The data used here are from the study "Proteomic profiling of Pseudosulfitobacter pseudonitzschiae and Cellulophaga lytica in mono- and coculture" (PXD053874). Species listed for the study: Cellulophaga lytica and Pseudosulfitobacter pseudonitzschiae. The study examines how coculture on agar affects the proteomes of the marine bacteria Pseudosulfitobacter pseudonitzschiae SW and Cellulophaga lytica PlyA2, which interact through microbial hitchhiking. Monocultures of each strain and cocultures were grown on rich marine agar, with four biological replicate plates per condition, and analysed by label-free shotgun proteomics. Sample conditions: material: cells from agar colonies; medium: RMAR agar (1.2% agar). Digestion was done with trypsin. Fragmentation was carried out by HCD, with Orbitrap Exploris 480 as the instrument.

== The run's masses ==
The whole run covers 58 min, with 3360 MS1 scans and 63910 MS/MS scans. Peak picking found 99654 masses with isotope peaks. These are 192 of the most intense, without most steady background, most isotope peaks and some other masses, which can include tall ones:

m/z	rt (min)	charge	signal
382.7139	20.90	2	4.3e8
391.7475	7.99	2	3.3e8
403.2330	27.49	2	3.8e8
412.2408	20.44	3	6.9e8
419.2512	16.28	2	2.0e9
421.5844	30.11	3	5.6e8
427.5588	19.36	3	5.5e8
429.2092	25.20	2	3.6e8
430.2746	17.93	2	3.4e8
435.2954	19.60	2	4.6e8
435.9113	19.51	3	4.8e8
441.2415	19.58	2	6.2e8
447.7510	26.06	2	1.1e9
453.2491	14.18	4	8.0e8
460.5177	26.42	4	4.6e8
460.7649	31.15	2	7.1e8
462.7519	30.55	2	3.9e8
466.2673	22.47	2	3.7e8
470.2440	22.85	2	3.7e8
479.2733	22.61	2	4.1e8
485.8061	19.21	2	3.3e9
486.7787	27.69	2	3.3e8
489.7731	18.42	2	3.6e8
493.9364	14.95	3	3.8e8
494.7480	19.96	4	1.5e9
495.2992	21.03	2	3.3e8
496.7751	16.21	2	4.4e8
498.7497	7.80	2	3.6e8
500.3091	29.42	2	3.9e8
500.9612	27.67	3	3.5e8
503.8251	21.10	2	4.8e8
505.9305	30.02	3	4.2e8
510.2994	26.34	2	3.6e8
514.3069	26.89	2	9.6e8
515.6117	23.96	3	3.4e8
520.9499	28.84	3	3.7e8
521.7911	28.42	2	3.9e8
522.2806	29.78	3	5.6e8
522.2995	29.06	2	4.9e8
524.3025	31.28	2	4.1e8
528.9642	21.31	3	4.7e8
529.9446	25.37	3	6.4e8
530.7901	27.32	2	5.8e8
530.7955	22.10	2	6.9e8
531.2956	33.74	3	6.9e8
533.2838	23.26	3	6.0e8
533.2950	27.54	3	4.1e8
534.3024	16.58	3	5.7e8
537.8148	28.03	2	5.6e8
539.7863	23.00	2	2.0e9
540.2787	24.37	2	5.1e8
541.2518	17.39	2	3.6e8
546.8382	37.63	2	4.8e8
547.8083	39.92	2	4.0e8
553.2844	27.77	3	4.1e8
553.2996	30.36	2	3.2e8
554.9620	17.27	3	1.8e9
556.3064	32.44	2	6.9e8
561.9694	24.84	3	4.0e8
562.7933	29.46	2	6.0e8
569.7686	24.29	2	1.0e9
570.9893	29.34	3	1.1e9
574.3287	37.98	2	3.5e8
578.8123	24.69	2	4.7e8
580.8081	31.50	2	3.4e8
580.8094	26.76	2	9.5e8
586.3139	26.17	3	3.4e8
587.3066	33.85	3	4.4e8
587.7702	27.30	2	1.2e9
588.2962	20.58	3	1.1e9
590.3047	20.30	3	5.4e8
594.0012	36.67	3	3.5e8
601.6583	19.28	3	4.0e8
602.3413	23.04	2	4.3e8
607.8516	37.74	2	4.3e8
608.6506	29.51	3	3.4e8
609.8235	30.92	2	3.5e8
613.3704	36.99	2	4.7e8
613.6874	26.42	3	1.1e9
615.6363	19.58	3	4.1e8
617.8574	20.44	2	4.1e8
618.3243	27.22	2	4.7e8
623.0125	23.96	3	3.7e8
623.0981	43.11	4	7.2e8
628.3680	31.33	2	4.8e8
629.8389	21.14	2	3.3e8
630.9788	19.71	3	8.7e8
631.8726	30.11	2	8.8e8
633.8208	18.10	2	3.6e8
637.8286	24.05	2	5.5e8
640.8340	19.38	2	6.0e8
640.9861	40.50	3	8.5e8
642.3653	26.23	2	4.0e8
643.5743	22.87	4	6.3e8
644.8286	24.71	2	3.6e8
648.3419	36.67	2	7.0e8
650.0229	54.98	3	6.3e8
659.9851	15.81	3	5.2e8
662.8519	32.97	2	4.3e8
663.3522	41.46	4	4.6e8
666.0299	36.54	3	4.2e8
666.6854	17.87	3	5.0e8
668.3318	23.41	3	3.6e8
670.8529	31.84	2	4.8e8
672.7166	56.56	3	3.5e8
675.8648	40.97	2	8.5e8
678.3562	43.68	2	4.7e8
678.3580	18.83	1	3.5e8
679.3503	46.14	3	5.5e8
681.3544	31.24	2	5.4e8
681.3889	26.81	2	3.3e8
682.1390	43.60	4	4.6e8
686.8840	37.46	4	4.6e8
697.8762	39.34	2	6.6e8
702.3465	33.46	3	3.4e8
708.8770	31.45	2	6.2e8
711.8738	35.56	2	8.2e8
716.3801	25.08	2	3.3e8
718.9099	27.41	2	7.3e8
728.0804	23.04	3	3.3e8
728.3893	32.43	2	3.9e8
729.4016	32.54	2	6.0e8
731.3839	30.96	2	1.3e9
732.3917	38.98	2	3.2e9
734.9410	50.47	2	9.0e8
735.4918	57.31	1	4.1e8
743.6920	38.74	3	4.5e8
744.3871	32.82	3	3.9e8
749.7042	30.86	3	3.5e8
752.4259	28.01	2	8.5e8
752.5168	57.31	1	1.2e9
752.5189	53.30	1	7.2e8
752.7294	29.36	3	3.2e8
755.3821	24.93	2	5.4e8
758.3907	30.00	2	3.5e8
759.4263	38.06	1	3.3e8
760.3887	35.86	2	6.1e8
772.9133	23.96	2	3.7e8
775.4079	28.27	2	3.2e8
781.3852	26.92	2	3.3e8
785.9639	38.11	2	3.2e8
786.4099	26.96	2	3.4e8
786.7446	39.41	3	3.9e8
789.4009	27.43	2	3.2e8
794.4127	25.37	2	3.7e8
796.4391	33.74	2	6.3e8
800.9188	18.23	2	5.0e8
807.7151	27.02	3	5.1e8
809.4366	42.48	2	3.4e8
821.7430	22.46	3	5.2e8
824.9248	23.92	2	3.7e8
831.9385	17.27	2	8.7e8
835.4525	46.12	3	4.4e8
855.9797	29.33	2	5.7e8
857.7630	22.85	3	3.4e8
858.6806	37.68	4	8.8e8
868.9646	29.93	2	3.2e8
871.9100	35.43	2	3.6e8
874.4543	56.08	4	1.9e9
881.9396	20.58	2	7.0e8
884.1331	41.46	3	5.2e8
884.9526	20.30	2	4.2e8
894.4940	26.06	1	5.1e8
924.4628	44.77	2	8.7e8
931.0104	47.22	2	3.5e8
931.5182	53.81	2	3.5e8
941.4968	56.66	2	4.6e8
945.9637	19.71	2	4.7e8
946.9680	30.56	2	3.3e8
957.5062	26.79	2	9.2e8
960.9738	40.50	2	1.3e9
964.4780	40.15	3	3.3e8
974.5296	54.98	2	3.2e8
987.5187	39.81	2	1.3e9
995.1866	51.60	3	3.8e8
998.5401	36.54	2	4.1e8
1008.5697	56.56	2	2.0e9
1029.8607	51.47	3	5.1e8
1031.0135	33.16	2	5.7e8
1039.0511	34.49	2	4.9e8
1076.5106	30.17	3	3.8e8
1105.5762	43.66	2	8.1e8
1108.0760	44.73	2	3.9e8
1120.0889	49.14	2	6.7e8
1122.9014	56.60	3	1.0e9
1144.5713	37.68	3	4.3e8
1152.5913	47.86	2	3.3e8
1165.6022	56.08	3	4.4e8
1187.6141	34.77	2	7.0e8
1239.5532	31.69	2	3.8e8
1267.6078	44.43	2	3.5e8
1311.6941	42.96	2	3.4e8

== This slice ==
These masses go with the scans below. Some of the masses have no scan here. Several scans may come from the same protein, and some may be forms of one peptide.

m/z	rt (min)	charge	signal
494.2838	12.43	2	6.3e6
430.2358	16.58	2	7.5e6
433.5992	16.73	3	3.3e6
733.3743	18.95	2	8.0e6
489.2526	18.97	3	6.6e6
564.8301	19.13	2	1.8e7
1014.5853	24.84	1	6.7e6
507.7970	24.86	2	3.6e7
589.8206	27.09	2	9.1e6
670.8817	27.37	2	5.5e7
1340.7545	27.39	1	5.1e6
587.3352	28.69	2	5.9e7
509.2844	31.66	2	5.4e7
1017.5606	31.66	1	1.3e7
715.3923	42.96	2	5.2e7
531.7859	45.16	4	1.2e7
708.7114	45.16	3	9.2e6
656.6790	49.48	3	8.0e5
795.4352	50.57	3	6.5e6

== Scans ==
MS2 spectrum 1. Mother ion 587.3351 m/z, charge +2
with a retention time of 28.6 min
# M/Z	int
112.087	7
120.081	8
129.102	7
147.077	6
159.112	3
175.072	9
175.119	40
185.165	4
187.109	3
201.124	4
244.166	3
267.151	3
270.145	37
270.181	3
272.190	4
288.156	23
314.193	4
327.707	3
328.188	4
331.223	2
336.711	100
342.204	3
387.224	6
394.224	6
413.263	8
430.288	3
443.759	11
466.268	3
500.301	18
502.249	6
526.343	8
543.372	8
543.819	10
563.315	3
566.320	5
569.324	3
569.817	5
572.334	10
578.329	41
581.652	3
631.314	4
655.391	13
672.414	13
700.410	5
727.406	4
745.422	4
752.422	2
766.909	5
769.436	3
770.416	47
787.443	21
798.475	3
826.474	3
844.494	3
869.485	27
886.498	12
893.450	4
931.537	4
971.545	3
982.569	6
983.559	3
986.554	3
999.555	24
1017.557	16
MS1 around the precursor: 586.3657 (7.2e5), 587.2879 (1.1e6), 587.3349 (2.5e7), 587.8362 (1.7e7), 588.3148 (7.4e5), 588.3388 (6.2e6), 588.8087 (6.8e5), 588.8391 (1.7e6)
Hits: {"SSLVDELVRR": "99%"}
Protein: Fused isobutyryl-CoA mutase (icmF, F0RHS9)
Fragment annotation:
112.087,imm R-NH3
147.077,a2
175.072,b2
175.119,y1
201.124,internal SL
270.145,b3-H2O
288.156,b3
314.193,y2-NH3
327.707,y5-H2O(2+)
328.188,internal LVD
331.223,y2
336.711,y5(2+)
342.204,internal ELV
387.224,b4
394.224,y6(2+)
413.263,y3-NH3
430.288,y3
443.759,y7(2+)
500.301,y8(2+)
502.249,b5
526.343,y4-NH3
543.372,y4
543.819,y9(2+)
578.329,p-H2O(2+)
655.391,y5-NH3
672.414,y5
769.436,y6-H2O
770.416,y6-NH3
787.443,y6
869.485,y7-NH3
982.569,y8-NH3
999.555,b9

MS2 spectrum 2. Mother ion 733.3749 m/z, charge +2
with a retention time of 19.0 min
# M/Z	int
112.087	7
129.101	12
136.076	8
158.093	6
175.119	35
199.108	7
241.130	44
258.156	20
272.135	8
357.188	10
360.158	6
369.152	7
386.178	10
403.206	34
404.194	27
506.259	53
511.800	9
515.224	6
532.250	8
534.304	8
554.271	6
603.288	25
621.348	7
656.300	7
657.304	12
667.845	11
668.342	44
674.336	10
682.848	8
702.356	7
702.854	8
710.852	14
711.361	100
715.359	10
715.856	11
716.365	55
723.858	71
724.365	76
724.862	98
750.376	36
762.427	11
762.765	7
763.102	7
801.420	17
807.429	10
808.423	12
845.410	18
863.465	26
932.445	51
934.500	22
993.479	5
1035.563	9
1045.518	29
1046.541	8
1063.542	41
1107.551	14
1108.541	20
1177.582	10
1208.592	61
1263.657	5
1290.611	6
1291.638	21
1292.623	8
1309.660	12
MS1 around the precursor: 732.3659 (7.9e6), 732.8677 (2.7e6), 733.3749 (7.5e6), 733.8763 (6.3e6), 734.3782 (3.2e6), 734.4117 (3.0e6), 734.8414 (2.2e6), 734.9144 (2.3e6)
Hits: {"TRYLSEIAENNR": "99%"}
Protein: Fused isobutyryl-CoA mutase (icmF, F0RHS9)
Fragment annotation:
112.087,imm R-NH3
136.076,imm Y
158.093,y1-NH3
175.119,y1
241.130,b2-NH3
258.156,b2
272.135,y2-NH3
386.178,y3-NH3
403.206,y3
404.194,b3-NH3
515.224,y4-NH3
532.250,y4
534.304,b4
603.288,y5
674.336,y11-NH3(2+)
682.848,y11(2+)
716.365,y6
724.365,p-H2O(2+)
724.862,p-NH3(2+)
750.376,b6
845.410,y7
863.465,b7
932.445,y8
934.500,b8
1045.518,y9
1063.542,b9
1177.582,b10
1208.592,y10
1291.638,b11

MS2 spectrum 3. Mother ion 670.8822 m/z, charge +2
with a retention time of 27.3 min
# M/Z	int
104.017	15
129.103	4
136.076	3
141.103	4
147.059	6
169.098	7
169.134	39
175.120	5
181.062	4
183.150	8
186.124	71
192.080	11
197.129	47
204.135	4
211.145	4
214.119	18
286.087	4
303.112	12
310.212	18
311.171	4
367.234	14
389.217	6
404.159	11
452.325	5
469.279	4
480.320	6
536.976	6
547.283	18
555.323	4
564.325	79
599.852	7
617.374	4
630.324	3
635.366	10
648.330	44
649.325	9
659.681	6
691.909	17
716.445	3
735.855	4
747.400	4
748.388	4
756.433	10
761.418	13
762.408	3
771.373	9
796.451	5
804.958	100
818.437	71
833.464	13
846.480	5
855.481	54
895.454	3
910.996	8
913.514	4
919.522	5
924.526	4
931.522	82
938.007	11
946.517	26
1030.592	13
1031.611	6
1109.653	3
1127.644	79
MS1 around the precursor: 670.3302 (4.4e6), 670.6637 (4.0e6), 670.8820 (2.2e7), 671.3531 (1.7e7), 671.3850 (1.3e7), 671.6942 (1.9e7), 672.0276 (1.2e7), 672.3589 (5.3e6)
Hits: {"NVPVLGITGTGGAGK": "99%"}
Protein: Fused isobutyryl-CoA mutase (icmF, F0RHS9)
Fragment annotation:
129.103,y1-H2O
169.134,internal VP-CO
186.124,a2
197.129,internal VP
204.135,y2
214.119,b2
310.212,internal PVL
311.171,b3
367.234,internal PVLG
389.217,y5
480.320,internal PVLGI
547.283,y7
555.323,y13-H2O(2+)
564.325,y13(2+)
630.324,y8-H2O
648.330,y8
761.418,y9
818.437,y10
913.514,y11-H2O
931.522,y11
1030.592,y12
1127.644,y13

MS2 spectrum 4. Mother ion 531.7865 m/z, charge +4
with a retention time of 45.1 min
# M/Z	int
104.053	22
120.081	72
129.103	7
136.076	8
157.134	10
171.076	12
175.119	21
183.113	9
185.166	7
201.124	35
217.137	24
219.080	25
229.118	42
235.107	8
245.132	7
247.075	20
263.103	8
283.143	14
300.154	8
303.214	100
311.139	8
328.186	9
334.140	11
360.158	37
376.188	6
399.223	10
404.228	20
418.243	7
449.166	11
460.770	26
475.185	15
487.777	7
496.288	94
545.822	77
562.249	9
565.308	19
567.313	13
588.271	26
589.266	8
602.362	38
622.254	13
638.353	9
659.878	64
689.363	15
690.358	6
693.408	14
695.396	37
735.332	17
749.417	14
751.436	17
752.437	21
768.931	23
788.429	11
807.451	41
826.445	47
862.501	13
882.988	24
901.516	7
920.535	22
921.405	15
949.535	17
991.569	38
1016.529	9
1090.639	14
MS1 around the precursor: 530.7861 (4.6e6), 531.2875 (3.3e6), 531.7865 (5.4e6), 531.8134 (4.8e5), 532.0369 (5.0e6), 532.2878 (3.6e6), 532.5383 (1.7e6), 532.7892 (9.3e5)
Hits: {"IDMLDFADLVAINKFDKR": "99%"}
Protein: Fused isobutyryl-CoA mutase (icmF, F0RHS9)
Fragment annotation:
104.053,imm M
120.081,imm F
175.119,y1
201.124,a2
217.137,internal ML-CO
219.080,internal DM-CO
229.118,b2
235.107,internal DF-CO
245.132,internal ML
247.075,internal DM
263.103,internal DF
300.154,internal ADL
303.214,y2
328.186,internal DLV
334.140,internal DFA
360.158,b3
376.188,internal LDF
399.223,internal ADLV
404.228,y6(2+)
418.243,y3
449.166,internal DFAD
460.770,y7(2+)
475.185,internal DMLD
487.777,y8-NH3(2+)
496.288,y8(2+)
545.822,y9(2+)
565.308,y4
588.271,b5
602.362,y10(2+)
659.878,y11(2+)
693.408,y5
695.396,y12(2+)
735.332,b6
768.931,y13(2+)
807.451,y6
826.445,y14(2+)
882.988,y15(2+)
920.535,y7
921.405,b8
991.569,y8
1090.639,y9

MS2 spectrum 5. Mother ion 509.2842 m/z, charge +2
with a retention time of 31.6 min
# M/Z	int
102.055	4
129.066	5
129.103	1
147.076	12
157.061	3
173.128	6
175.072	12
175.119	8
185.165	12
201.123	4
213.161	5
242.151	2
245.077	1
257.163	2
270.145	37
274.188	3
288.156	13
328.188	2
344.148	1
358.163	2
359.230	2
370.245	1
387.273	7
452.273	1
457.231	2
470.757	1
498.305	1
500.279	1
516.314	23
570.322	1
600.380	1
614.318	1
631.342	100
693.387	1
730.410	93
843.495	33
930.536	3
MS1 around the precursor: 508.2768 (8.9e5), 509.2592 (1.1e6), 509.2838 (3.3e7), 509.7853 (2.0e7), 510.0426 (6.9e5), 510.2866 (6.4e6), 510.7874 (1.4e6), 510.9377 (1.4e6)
Compared with scan 1, this peptide measures about 156.10 Da lighter. The peaks in common include that scan's b2, b3 and y1. Moved by the same mass: that scan's y3 to 274.188 (y2 here), y4 to 387.273 (y3 here), y5 to 516.314 (y4 here), y6 to 631.342 (y5 here).
Hits: {"SSLVDELVR": "99%"}
Protein: Fused isobutyryl-CoA mutase (icmF, F0RHS9)
Fragment annotation:
102.055,imm E
147.076,a2
157.061,b2-H2O
173.128,internal SL-CO
175.072,b2
175.119,y1
185.165,internal LV-CO
201.123,internal SL
213.161,internal LV
245.077,internal DE
257.163,y2-NH3
270.145,b3-H2O
274.188,y2
288.156,b3
328.188,internal LVD
344.148,internal VDE
358.163,internal DEL
370.245,y3-NH3
387.273,y3
457.231,internal LVDE
498.305,y4-H2O
500.279,p-H2O(2+)
516.314,y4
614.318,y5-NH3
631.342,y5
730.410,y6
843.495,y7

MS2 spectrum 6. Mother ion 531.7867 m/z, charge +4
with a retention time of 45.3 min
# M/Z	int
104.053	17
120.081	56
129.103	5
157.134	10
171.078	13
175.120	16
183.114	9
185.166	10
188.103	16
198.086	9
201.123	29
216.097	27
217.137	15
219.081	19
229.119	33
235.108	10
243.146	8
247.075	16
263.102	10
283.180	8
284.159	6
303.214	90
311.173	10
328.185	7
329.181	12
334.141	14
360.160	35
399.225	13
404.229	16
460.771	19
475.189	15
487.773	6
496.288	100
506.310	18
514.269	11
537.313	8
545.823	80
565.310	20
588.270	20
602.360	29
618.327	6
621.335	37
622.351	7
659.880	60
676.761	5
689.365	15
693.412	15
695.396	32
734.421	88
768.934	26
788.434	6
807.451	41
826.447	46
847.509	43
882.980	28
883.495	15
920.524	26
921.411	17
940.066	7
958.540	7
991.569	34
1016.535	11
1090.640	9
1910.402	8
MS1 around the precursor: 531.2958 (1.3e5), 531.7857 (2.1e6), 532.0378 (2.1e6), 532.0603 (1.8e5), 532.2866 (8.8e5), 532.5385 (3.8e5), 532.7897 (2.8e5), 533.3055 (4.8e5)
The same precursor as scan 4 and at about the same time. Recurring here: that scan's y9, y9(2+), y10(2+), y11(2+), y12(2+), y13(2+), y14(2+) and y15(2+).
Hits: {"IDMLDFADLVAINKFDKR": "99%"}
Protein: Fused isobutyryl-CoA mutase (icmF, F0RHS9)
Fragment annotation:
104.053,imm M
120.081,imm F
175.120,y1
201.123,a2
219.081,internal DM-CO
229.119,b2
235.108,internal DF-CO
243.146,internal NK
247.075,internal DM
263.102,internal DF
303.214,y2
334.141,internal DFA
360.160,b3
399.225,internal ADLV
404.229,y6(2+)
460.771,y7(2+)
475.189,internal DMLD
487.773,y8-NH3(2+)
496.288,y8(2+)
537.313,y9-NH3(2+)
545.823,y9(2+)
565.310,y4
588.270,b5
602.360,y10(2+)
659.880,y11(2+)
693.412,y5
695.396,y12(2+)
768.934,y13(2+)
807.451,y6
826.447,y14(2+)
882.980,y15(2+)
920.524,y7
921.411,b8
991.569,y8
1090.640,y9

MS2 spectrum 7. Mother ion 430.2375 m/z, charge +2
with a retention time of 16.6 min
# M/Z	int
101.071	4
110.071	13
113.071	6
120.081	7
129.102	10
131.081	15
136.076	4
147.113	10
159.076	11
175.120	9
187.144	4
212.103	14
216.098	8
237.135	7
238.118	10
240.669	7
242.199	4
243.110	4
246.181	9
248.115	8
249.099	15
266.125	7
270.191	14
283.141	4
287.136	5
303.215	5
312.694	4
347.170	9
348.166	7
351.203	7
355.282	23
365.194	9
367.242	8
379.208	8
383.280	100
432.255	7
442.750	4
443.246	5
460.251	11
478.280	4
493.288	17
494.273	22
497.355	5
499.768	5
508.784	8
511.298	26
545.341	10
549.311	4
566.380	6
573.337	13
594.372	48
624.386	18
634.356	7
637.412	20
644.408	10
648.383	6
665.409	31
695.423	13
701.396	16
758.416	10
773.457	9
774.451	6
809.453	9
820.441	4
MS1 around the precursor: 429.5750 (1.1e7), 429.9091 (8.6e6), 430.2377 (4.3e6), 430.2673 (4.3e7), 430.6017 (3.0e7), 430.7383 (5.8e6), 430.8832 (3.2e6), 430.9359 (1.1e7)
Hits: {"TGGALLGDR": "99%"}
Protein: Fused isobutyryl-CoA mutase (icmF, F0RHS9)
Fragment annotation:
131.081,a2
159.076,b2
175.120,y1
216.098,b3
287.136,b4
347.170,y3
351.203,y7(2+)
460.251,y4
573.337,y5
701.396,y7
758.416,y8
Another precursor seems to contribute: RLIPNAIQHVK (3+, m/z 430.27): y1 147.113, y2 246.181, b2 270.191, b3 383.280, y4 511.298, b5 594.372, y5 624.386, b6 665.409, y6 695.423

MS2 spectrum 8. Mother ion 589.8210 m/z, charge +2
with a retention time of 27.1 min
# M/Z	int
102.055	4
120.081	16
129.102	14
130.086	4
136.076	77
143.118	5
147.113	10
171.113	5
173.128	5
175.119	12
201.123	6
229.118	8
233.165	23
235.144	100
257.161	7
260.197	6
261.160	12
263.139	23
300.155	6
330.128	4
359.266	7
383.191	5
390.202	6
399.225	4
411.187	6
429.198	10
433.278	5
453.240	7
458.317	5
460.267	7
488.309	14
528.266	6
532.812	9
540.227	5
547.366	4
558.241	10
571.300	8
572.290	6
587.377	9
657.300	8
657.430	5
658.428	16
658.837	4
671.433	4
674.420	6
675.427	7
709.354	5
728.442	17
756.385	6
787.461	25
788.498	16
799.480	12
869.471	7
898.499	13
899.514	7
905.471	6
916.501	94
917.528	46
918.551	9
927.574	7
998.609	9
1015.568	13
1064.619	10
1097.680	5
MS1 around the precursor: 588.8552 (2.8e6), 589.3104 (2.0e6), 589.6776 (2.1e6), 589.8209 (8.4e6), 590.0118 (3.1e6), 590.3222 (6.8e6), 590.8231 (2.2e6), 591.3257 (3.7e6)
Hits: {"YVEEAVEVLK": "99%"}
Protein: Fused isobutyryl-CoA mutase (icmF, F0RHS9)
Fragment annotation:
102.055,imm E
129.102,y1-H2O
130.086,y1-NH3
136.076,imm Y
143.118,internal AV-CO
147.113,y1
171.113,internal AV
201.123,internal VE-CO
229.118,internal VE
235.144,a2
260.197,y2
263.139,b2
300.155,internal EAV
330.128,internal EEA
359.266,y3
399.225,internal AVEV
429.198,internal VEEA
488.309,y4
587.377,y5
787.461,y7
916.501,y8
1015.568,y9

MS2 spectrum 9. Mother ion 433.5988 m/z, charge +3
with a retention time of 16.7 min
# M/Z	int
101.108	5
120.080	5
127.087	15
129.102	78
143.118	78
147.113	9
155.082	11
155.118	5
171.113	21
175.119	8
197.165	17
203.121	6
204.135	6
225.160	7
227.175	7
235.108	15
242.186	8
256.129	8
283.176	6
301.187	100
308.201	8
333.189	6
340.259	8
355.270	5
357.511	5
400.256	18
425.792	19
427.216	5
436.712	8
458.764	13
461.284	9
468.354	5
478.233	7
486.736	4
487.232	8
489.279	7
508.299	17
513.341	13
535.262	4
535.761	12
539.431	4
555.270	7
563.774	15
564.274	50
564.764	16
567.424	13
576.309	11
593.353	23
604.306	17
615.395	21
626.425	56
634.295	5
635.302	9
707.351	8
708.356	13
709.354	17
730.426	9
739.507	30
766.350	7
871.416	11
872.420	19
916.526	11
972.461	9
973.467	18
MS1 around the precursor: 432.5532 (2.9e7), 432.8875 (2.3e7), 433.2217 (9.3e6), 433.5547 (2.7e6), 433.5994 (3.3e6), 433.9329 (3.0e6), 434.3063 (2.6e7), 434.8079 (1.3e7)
Hits: {"IGLVSVDPSKRK": "99%"}
Protein: Fused isobutyryl-CoA mutase (icmF, F0RHS9)
Fragment annotation:
101.108,imm K
129.102,y1-H2O
143.118,a2
147.113,y1
171.113,b2
308.201,y5(2+)
458.764,y8(2+)
508.299,y9(2+)
593.353,y11(2+)
615.395,y5
730.426,y6
916.526,y8
Another precursor seems to contribute: KIIIVPGK (2+, m/z 434.31): y2 204.135, b2 242.186, y3 301.187, b3 355.270, y4 400.256, b4 468.354, y5 513.341, b5 567.424, y6 626.425, y7 739.507

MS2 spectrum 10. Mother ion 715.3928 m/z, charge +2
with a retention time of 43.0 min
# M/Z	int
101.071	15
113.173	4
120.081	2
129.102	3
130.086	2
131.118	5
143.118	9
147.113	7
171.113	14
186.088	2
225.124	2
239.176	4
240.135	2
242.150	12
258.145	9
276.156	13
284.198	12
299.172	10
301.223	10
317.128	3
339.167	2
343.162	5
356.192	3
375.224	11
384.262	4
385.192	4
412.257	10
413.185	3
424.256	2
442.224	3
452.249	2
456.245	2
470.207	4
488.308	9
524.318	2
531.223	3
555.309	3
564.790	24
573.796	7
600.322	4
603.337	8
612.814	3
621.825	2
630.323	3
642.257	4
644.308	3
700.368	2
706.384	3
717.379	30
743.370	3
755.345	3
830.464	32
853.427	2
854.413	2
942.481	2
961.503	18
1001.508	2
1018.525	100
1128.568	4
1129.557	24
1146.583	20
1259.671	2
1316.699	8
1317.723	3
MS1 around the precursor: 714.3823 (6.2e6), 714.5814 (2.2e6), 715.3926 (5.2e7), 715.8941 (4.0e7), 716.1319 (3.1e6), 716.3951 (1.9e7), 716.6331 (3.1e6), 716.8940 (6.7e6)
Hits: {"LGLQGMINDLVEK": "99%"}
Protein: Fused isobutyryl-CoA mutase (icmF, F0RHS9)
Fragment annotation:
101.071,imm Q
129.102,y1-H2O
130.086,y1-NH3
143.118,a2
147.113,y1
171.113,b2
186.088,internal QG
242.150,internal LQ
258.145,y2-H2O
276.156,y2
284.198,b3
299.172,internal GLQ
317.128,internal QGM
343.162,internal IND
356.192,internal GLQG
375.224,y3
384.262,a4
412.257,b4
452.249,b5-NH3
456.245,internal INDL
488.308,y4
564.790,y10-H2O(2+)
573.796,y10(2+)
600.322,b6
603.337,y5
621.825,y11-NH3(2+)
706.384,p-H2O(2+)
717.379,y6
830.464,y7
942.481,b9
961.503,y8
1001.508,y9-NH3
1018.525,y9
1128.568,y10-H2O
1129.557,y10-NH3
1146.583,y10
1259.671,y11
1316.699,y12

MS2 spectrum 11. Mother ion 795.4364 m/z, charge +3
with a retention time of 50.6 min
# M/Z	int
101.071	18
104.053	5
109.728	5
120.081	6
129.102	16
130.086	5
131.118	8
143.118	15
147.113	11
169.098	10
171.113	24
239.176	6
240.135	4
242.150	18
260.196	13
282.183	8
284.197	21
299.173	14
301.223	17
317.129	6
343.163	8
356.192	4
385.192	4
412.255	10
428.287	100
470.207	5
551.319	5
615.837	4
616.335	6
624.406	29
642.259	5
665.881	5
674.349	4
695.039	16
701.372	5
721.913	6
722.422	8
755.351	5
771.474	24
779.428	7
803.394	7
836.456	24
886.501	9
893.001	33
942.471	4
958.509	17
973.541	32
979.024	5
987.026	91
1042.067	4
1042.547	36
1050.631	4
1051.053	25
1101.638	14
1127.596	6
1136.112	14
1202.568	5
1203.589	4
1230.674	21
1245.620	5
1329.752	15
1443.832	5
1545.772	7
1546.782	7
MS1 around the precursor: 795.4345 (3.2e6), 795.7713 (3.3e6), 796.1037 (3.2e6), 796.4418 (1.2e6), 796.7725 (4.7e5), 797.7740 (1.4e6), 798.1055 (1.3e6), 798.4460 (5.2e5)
Against scan 10, the neutral mass is about 954.52 Da heavier. Recurring here: scan 10's b2, b3, b4, b9 and y1. Shifted by that mass, divided by the ion's charge: scan 10's y2 to 1230.674 (y11 here), y3 to 1329.752 (y12 here), y10(2+) to 1051.053 (y19(2+) here).
Hits: {"LGLQGMINDLVEKSDFPVPALK": "99%"}
Protein: Fused isobutyryl-CoA mutase (icmF, F0RHS9)
Fragment annotation:
101.071,imm Q
104.053,imm M
120.081,imm F
129.102,y1-H2O
130.086,y1-NH3
143.118,a2
147.113,y1
169.098,internal PA
171.113,b2
242.150,internal LQ
260.196,y2
282.183,internal PAL
284.197,b3
299.173,internal GLQ
317.129,internal QGM
343.163,internal IND
356.192,internal GLQG
412.255,b4
428.287,y4
551.319,y10(2+)
615.837,y11(2+)
616.335,y11(2+)+i
624.406,y6
721.913,y13(2+)
771.474,y7
779.428,y14(2+)
836.456,y15(2+)
886.501,y8
893.001,y16(2+)
942.471,b9
958.509,y17(2+)
973.541,y9
979.024,b18(2+)
987.026,y18(2+)
1042.547,y19-NH3(2+)
1051.053,y19(2+)
1101.638,y10
1127.596,y21-NH3(2+)
1136.112,y21(2+)
1230.674,y11
1329.752,y12

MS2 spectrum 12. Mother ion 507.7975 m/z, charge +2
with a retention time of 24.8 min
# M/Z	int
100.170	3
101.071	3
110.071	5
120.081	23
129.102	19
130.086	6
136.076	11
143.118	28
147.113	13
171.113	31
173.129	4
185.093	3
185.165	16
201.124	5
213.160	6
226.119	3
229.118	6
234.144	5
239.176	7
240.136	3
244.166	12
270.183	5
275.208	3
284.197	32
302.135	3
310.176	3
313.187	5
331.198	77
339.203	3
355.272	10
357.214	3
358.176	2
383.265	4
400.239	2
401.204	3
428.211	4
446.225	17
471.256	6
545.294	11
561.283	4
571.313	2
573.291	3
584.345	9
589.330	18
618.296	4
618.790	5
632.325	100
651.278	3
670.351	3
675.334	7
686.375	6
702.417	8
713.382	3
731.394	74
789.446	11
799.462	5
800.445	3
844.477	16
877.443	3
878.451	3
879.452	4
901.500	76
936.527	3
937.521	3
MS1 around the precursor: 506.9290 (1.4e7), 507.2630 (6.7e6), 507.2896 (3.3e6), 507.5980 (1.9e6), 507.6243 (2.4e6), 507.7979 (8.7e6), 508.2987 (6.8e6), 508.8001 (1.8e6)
Relative to scan 9, this peptide measures about 284.19 Da lighter. Recurring here: scan 9's b2 and y1. Shifted by that mass: that scan's y5 to 331.198 (y3 here), y6 to 446.225 (y4 here), y8 to 632.325 (y6 here).
Hits: {"IGLVSVDPSK": "99%"}
Protein: Fused isobutyryl-CoA mutase (icmF, F0RHS9)
Fragment annotation:
129.102,y1-H2O
130.086,y1-NH3
143.118,a2
147.113,y1
171.113,b2
185.093,internal PS
185.165,internal LV-CO
213.160,internal LV
234.144,y2
270.183,internal GLV
284.197,b3
302.135,internal SVD
313.187,y3-H2O
331.198,y3
355.272,a4
357.214,internal GLVS
383.265,b4
401.204,internal VSVD
428.211,y4-H2O
446.225,y4
545.294,y5
632.325,y6
713.382,y7-H2O
731.394,y7
844.477,y8
901.500,y9

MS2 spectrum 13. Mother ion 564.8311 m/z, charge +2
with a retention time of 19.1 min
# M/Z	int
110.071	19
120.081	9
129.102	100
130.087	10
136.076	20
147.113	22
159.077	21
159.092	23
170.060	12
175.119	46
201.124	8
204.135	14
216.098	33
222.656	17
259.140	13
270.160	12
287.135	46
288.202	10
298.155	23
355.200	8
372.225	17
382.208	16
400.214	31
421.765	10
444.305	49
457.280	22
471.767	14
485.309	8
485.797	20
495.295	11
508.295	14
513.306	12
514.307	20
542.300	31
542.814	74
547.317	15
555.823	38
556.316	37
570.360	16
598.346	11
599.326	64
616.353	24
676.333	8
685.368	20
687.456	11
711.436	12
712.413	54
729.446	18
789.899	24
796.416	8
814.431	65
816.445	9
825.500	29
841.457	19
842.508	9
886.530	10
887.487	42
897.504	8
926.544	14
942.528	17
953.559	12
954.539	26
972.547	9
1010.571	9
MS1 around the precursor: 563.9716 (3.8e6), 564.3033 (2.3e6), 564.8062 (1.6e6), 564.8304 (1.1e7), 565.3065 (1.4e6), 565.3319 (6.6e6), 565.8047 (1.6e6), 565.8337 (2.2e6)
Relative to scan 7, the neutral mass is about 269.19 Da heavier. Recurring here: scan 7's b2, b3, b4 and y1. Shifted by that mass, divided by the ion's charge: scan 7's y3 to 616.353 (y5 here), y4 to 729.446 (y6 here), y5 to 842.508 (y7 here), y7(2+) to 485.797 (y9(2+) here).
Hits: {"TGGALLGDRIR": "99%"}
Protein: Fused isobutyryl-CoA mutase (icmF, F0RHS9)
Fragment annotation:
159.077,b2
175.119,y1
216.098,b3
259.140,a4
287.135,b4
288.202,y2
372.225,a5
382.208,b5-H2O
400.214,b5
421.765,y7(2+)
444.305,y3
457.280,y8(2+)
485.309,a6
485.797,y9(2+)
495.295,b6-H2O
513.306,b6
514.307,y10(2+)
542.300,y4-NH3
555.823,p-H2O(2+)
556.316,p-NH3(2+)
598.346,y5-H2O
599.326,y5-NH3
616.353,y5
711.436,y6-H2O
712.413,y6-NH3
729.446,y6
825.500,y7-NH3
841.457,b9
842.508,y7
926.544,a10
953.559,y9-NH3
954.539,b10
1010.571,y10-NH3

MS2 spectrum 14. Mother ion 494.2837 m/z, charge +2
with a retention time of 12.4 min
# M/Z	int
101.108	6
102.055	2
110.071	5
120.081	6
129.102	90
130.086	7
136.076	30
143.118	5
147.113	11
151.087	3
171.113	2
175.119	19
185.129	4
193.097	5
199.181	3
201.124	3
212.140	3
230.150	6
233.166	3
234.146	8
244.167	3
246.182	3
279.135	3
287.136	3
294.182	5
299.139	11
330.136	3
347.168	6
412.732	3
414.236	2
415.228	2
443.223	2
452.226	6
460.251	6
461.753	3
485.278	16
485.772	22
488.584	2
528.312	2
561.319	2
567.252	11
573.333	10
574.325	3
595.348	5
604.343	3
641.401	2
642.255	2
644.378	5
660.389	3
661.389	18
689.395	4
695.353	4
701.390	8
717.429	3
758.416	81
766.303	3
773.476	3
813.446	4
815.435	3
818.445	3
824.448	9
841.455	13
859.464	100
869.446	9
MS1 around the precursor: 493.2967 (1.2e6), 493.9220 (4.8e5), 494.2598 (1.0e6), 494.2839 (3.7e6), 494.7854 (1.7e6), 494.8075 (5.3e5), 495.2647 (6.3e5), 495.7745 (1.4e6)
Compared with scan 7, the neutral mass is about 128.09 Da heavier. The peaks in common include scan 7's y1, y3, y4, y5, y7 and y8. Shifted by that mass: scan 7's b4 to 415.228 (b5 here).
Hits: {"KTGGALLGDR": "99%"}
Protein: Fused isobutyryl-CoA mutase (icmF, F0RHS9)
Fragment annotation:
101.108,a1
143.118,internal LG-CO
171.113,internal LG
175.119,y1
185.129,internal AL
212.140,b2-H2O
230.150,b2
287.136,internal TGGA
330.136,y3-NH3
347.168,y3
415.228,b5
443.223,y4-NH3
460.251,y4
485.278,p-H2O(2+)
485.772,p-NH3(2+)
528.312,b6
573.333,y5
641.401,b7
644.378,y6
701.390,y7
758.416,y8
813.446,b9
841.455,y9-H2O
859.464,y9

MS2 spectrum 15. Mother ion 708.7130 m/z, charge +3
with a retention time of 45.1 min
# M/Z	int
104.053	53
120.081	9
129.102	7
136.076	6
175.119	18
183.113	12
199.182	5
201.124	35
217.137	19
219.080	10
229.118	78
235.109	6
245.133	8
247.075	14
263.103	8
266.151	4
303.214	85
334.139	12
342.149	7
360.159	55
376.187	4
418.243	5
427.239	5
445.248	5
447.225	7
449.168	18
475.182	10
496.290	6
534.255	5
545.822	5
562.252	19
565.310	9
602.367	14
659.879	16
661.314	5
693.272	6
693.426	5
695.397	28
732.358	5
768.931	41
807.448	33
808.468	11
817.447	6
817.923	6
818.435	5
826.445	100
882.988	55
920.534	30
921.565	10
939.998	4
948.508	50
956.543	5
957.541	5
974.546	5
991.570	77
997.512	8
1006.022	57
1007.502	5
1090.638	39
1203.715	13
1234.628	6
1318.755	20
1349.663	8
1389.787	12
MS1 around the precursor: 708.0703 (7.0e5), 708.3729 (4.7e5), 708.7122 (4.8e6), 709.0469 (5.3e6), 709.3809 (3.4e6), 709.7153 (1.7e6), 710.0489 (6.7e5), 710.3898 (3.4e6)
The same neutral mass as scan 4, at another charge and at about the same time. The peaks in common include scan 4's y9, y9(2+), y10(2+), y11(2+), y12(2+), y13(2+), y14(2+) and y15(2+).
Hits: {"IDMLDFADLVAINKFDKR": "99%"}
Protein: Fused isobutyryl-CoA mutase (icmF, F0RHS9)
Fragment annotation:
104.053,imm M
120.081,imm F
175.119,y1
201.124,a2
217.137,internal ML-CO
219.080,internal DM-CO
229.118,b2
235.109,internal DF-CO
245.133,internal ML
247.075,internal DM
263.103,internal DF
303.214,y2
334.139,internal DFA
342.149,b3-H2O
360.159,b3
376.187,internal LDF
418.243,y3
447.225,internal LDFA
449.168,internal DFAD
496.290,y8(2+)
545.822,y9(2+)
565.310,y4
602.367,y10(2+)
659.879,y11(2+)
695.397,y12(2+)
768.931,y13(2+)
807.448,y6
817.447,y14-H2O(2+)
826.445,y14(2+)
882.988,y15(2+)
920.534,y7
939.998,y16-NH3(2+)
948.508,y16(2+)
974.546,y8-NH3
991.570,y8
997.512,y17-NH3(2+)
1006.022,y17(2+)
1090.638,y9
1203.715,y10
1318.755,y11
1389.787,y12

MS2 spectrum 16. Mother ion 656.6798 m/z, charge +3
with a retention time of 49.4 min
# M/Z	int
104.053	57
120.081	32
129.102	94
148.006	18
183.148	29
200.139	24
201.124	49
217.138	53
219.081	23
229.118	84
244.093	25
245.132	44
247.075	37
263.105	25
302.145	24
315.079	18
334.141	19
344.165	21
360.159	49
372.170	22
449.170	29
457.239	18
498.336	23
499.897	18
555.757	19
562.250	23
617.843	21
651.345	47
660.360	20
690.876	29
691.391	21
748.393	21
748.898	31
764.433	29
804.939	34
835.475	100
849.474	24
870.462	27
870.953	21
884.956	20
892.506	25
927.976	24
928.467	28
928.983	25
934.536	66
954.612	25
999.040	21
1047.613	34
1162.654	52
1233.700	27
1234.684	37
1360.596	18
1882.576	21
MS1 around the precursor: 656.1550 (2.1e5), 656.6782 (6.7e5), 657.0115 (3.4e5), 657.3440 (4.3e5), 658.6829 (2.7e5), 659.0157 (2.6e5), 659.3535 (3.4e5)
Relative to scan 4, the neutral mass is about 156.10 Da lighter. Shared peaks include scan 4's b2 and b3. Moved by the same mass, divided by the ion's charge: scan 4's y6 to 651.345 (y5 here), y7 to 764.433 (y6 here), y8 to 835.475 (y7 here), y9 to 934.536 (y8 here), y13(2+) to 690.876 (y12(2+) here).
Hits: {"IDMLDFADLVAINKFDK": "99%"}
Protein: Fused isobutyryl-CoA mutase (icmF, F0RHS9)
Fragment annotation:
104.053,imm M
120.081,imm F
129.102,y1-H2O
201.124,a2
217.138,internal ML-CO
219.081,internal DM-CO
229.118,b2
245.132,internal ML
247.075,internal DM
263.105,internal DF
334.141,internal DFA
360.159,b3
449.170,internal DFAD
651.345,y5
690.876,y12(2+)
748.393,y13(2+)
748.898,y13(2+)+i
764.433,y6
804.939,y14(2+)
835.475,y7
870.462,y15(2+)
927.976,y16(2+)
934.536,y8
1047.613,y9
1162.654,y10
1233.700,y11

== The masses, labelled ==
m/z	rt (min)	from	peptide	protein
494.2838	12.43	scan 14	KTGGALLGDR	icmF
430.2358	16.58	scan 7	TGGALLGDR	icmF
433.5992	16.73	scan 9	IGLVSVDPSKRK	icmF
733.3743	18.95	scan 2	TRYLSEIAENNR	icmF
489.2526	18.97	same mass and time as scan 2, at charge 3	TRYLSEIAENNR	icmF
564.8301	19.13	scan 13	TGGALLGDRIR	icmF
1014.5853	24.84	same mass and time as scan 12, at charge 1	IGLVSVDPSK	icmF
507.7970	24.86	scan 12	IGLVSVDPSK	icmF
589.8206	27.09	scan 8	YVEEAVEVLK	icmF
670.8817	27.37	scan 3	NVPVLGITGTGGAGK	icmF
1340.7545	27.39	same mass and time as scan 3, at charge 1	NVPVLGITGTGGAGK	icmF
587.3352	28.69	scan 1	SSLVDELVRR	icmF
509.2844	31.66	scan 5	SSLVDELVR	icmF
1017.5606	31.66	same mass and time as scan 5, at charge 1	SSLVDELVR	icmF
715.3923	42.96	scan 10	LGLQGMINDLVEK	icmF
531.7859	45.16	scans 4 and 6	IDMLDFADLVAINKFDKR	icmF
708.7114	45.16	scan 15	IDMLDFADLVAINKFDKR	icmF
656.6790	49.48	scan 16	IDMLDFADLVAINKFDK	icmF
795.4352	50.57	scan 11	LGLQGMINDLVEKSDFPVPALK	icmF

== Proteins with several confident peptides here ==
- Scans 1, 2, 3, 4, 5, 6, 7, 8, 9, 10, 11, 12, 13, 14, 15 and 16: 14 peptides of Fused isobutyryl-CoA mutase (icmF, F0RHS9). These scans cover residues 130-151, 197-221, 231-253, 279-288, 333-350 and 433-444 of its 1149 residues.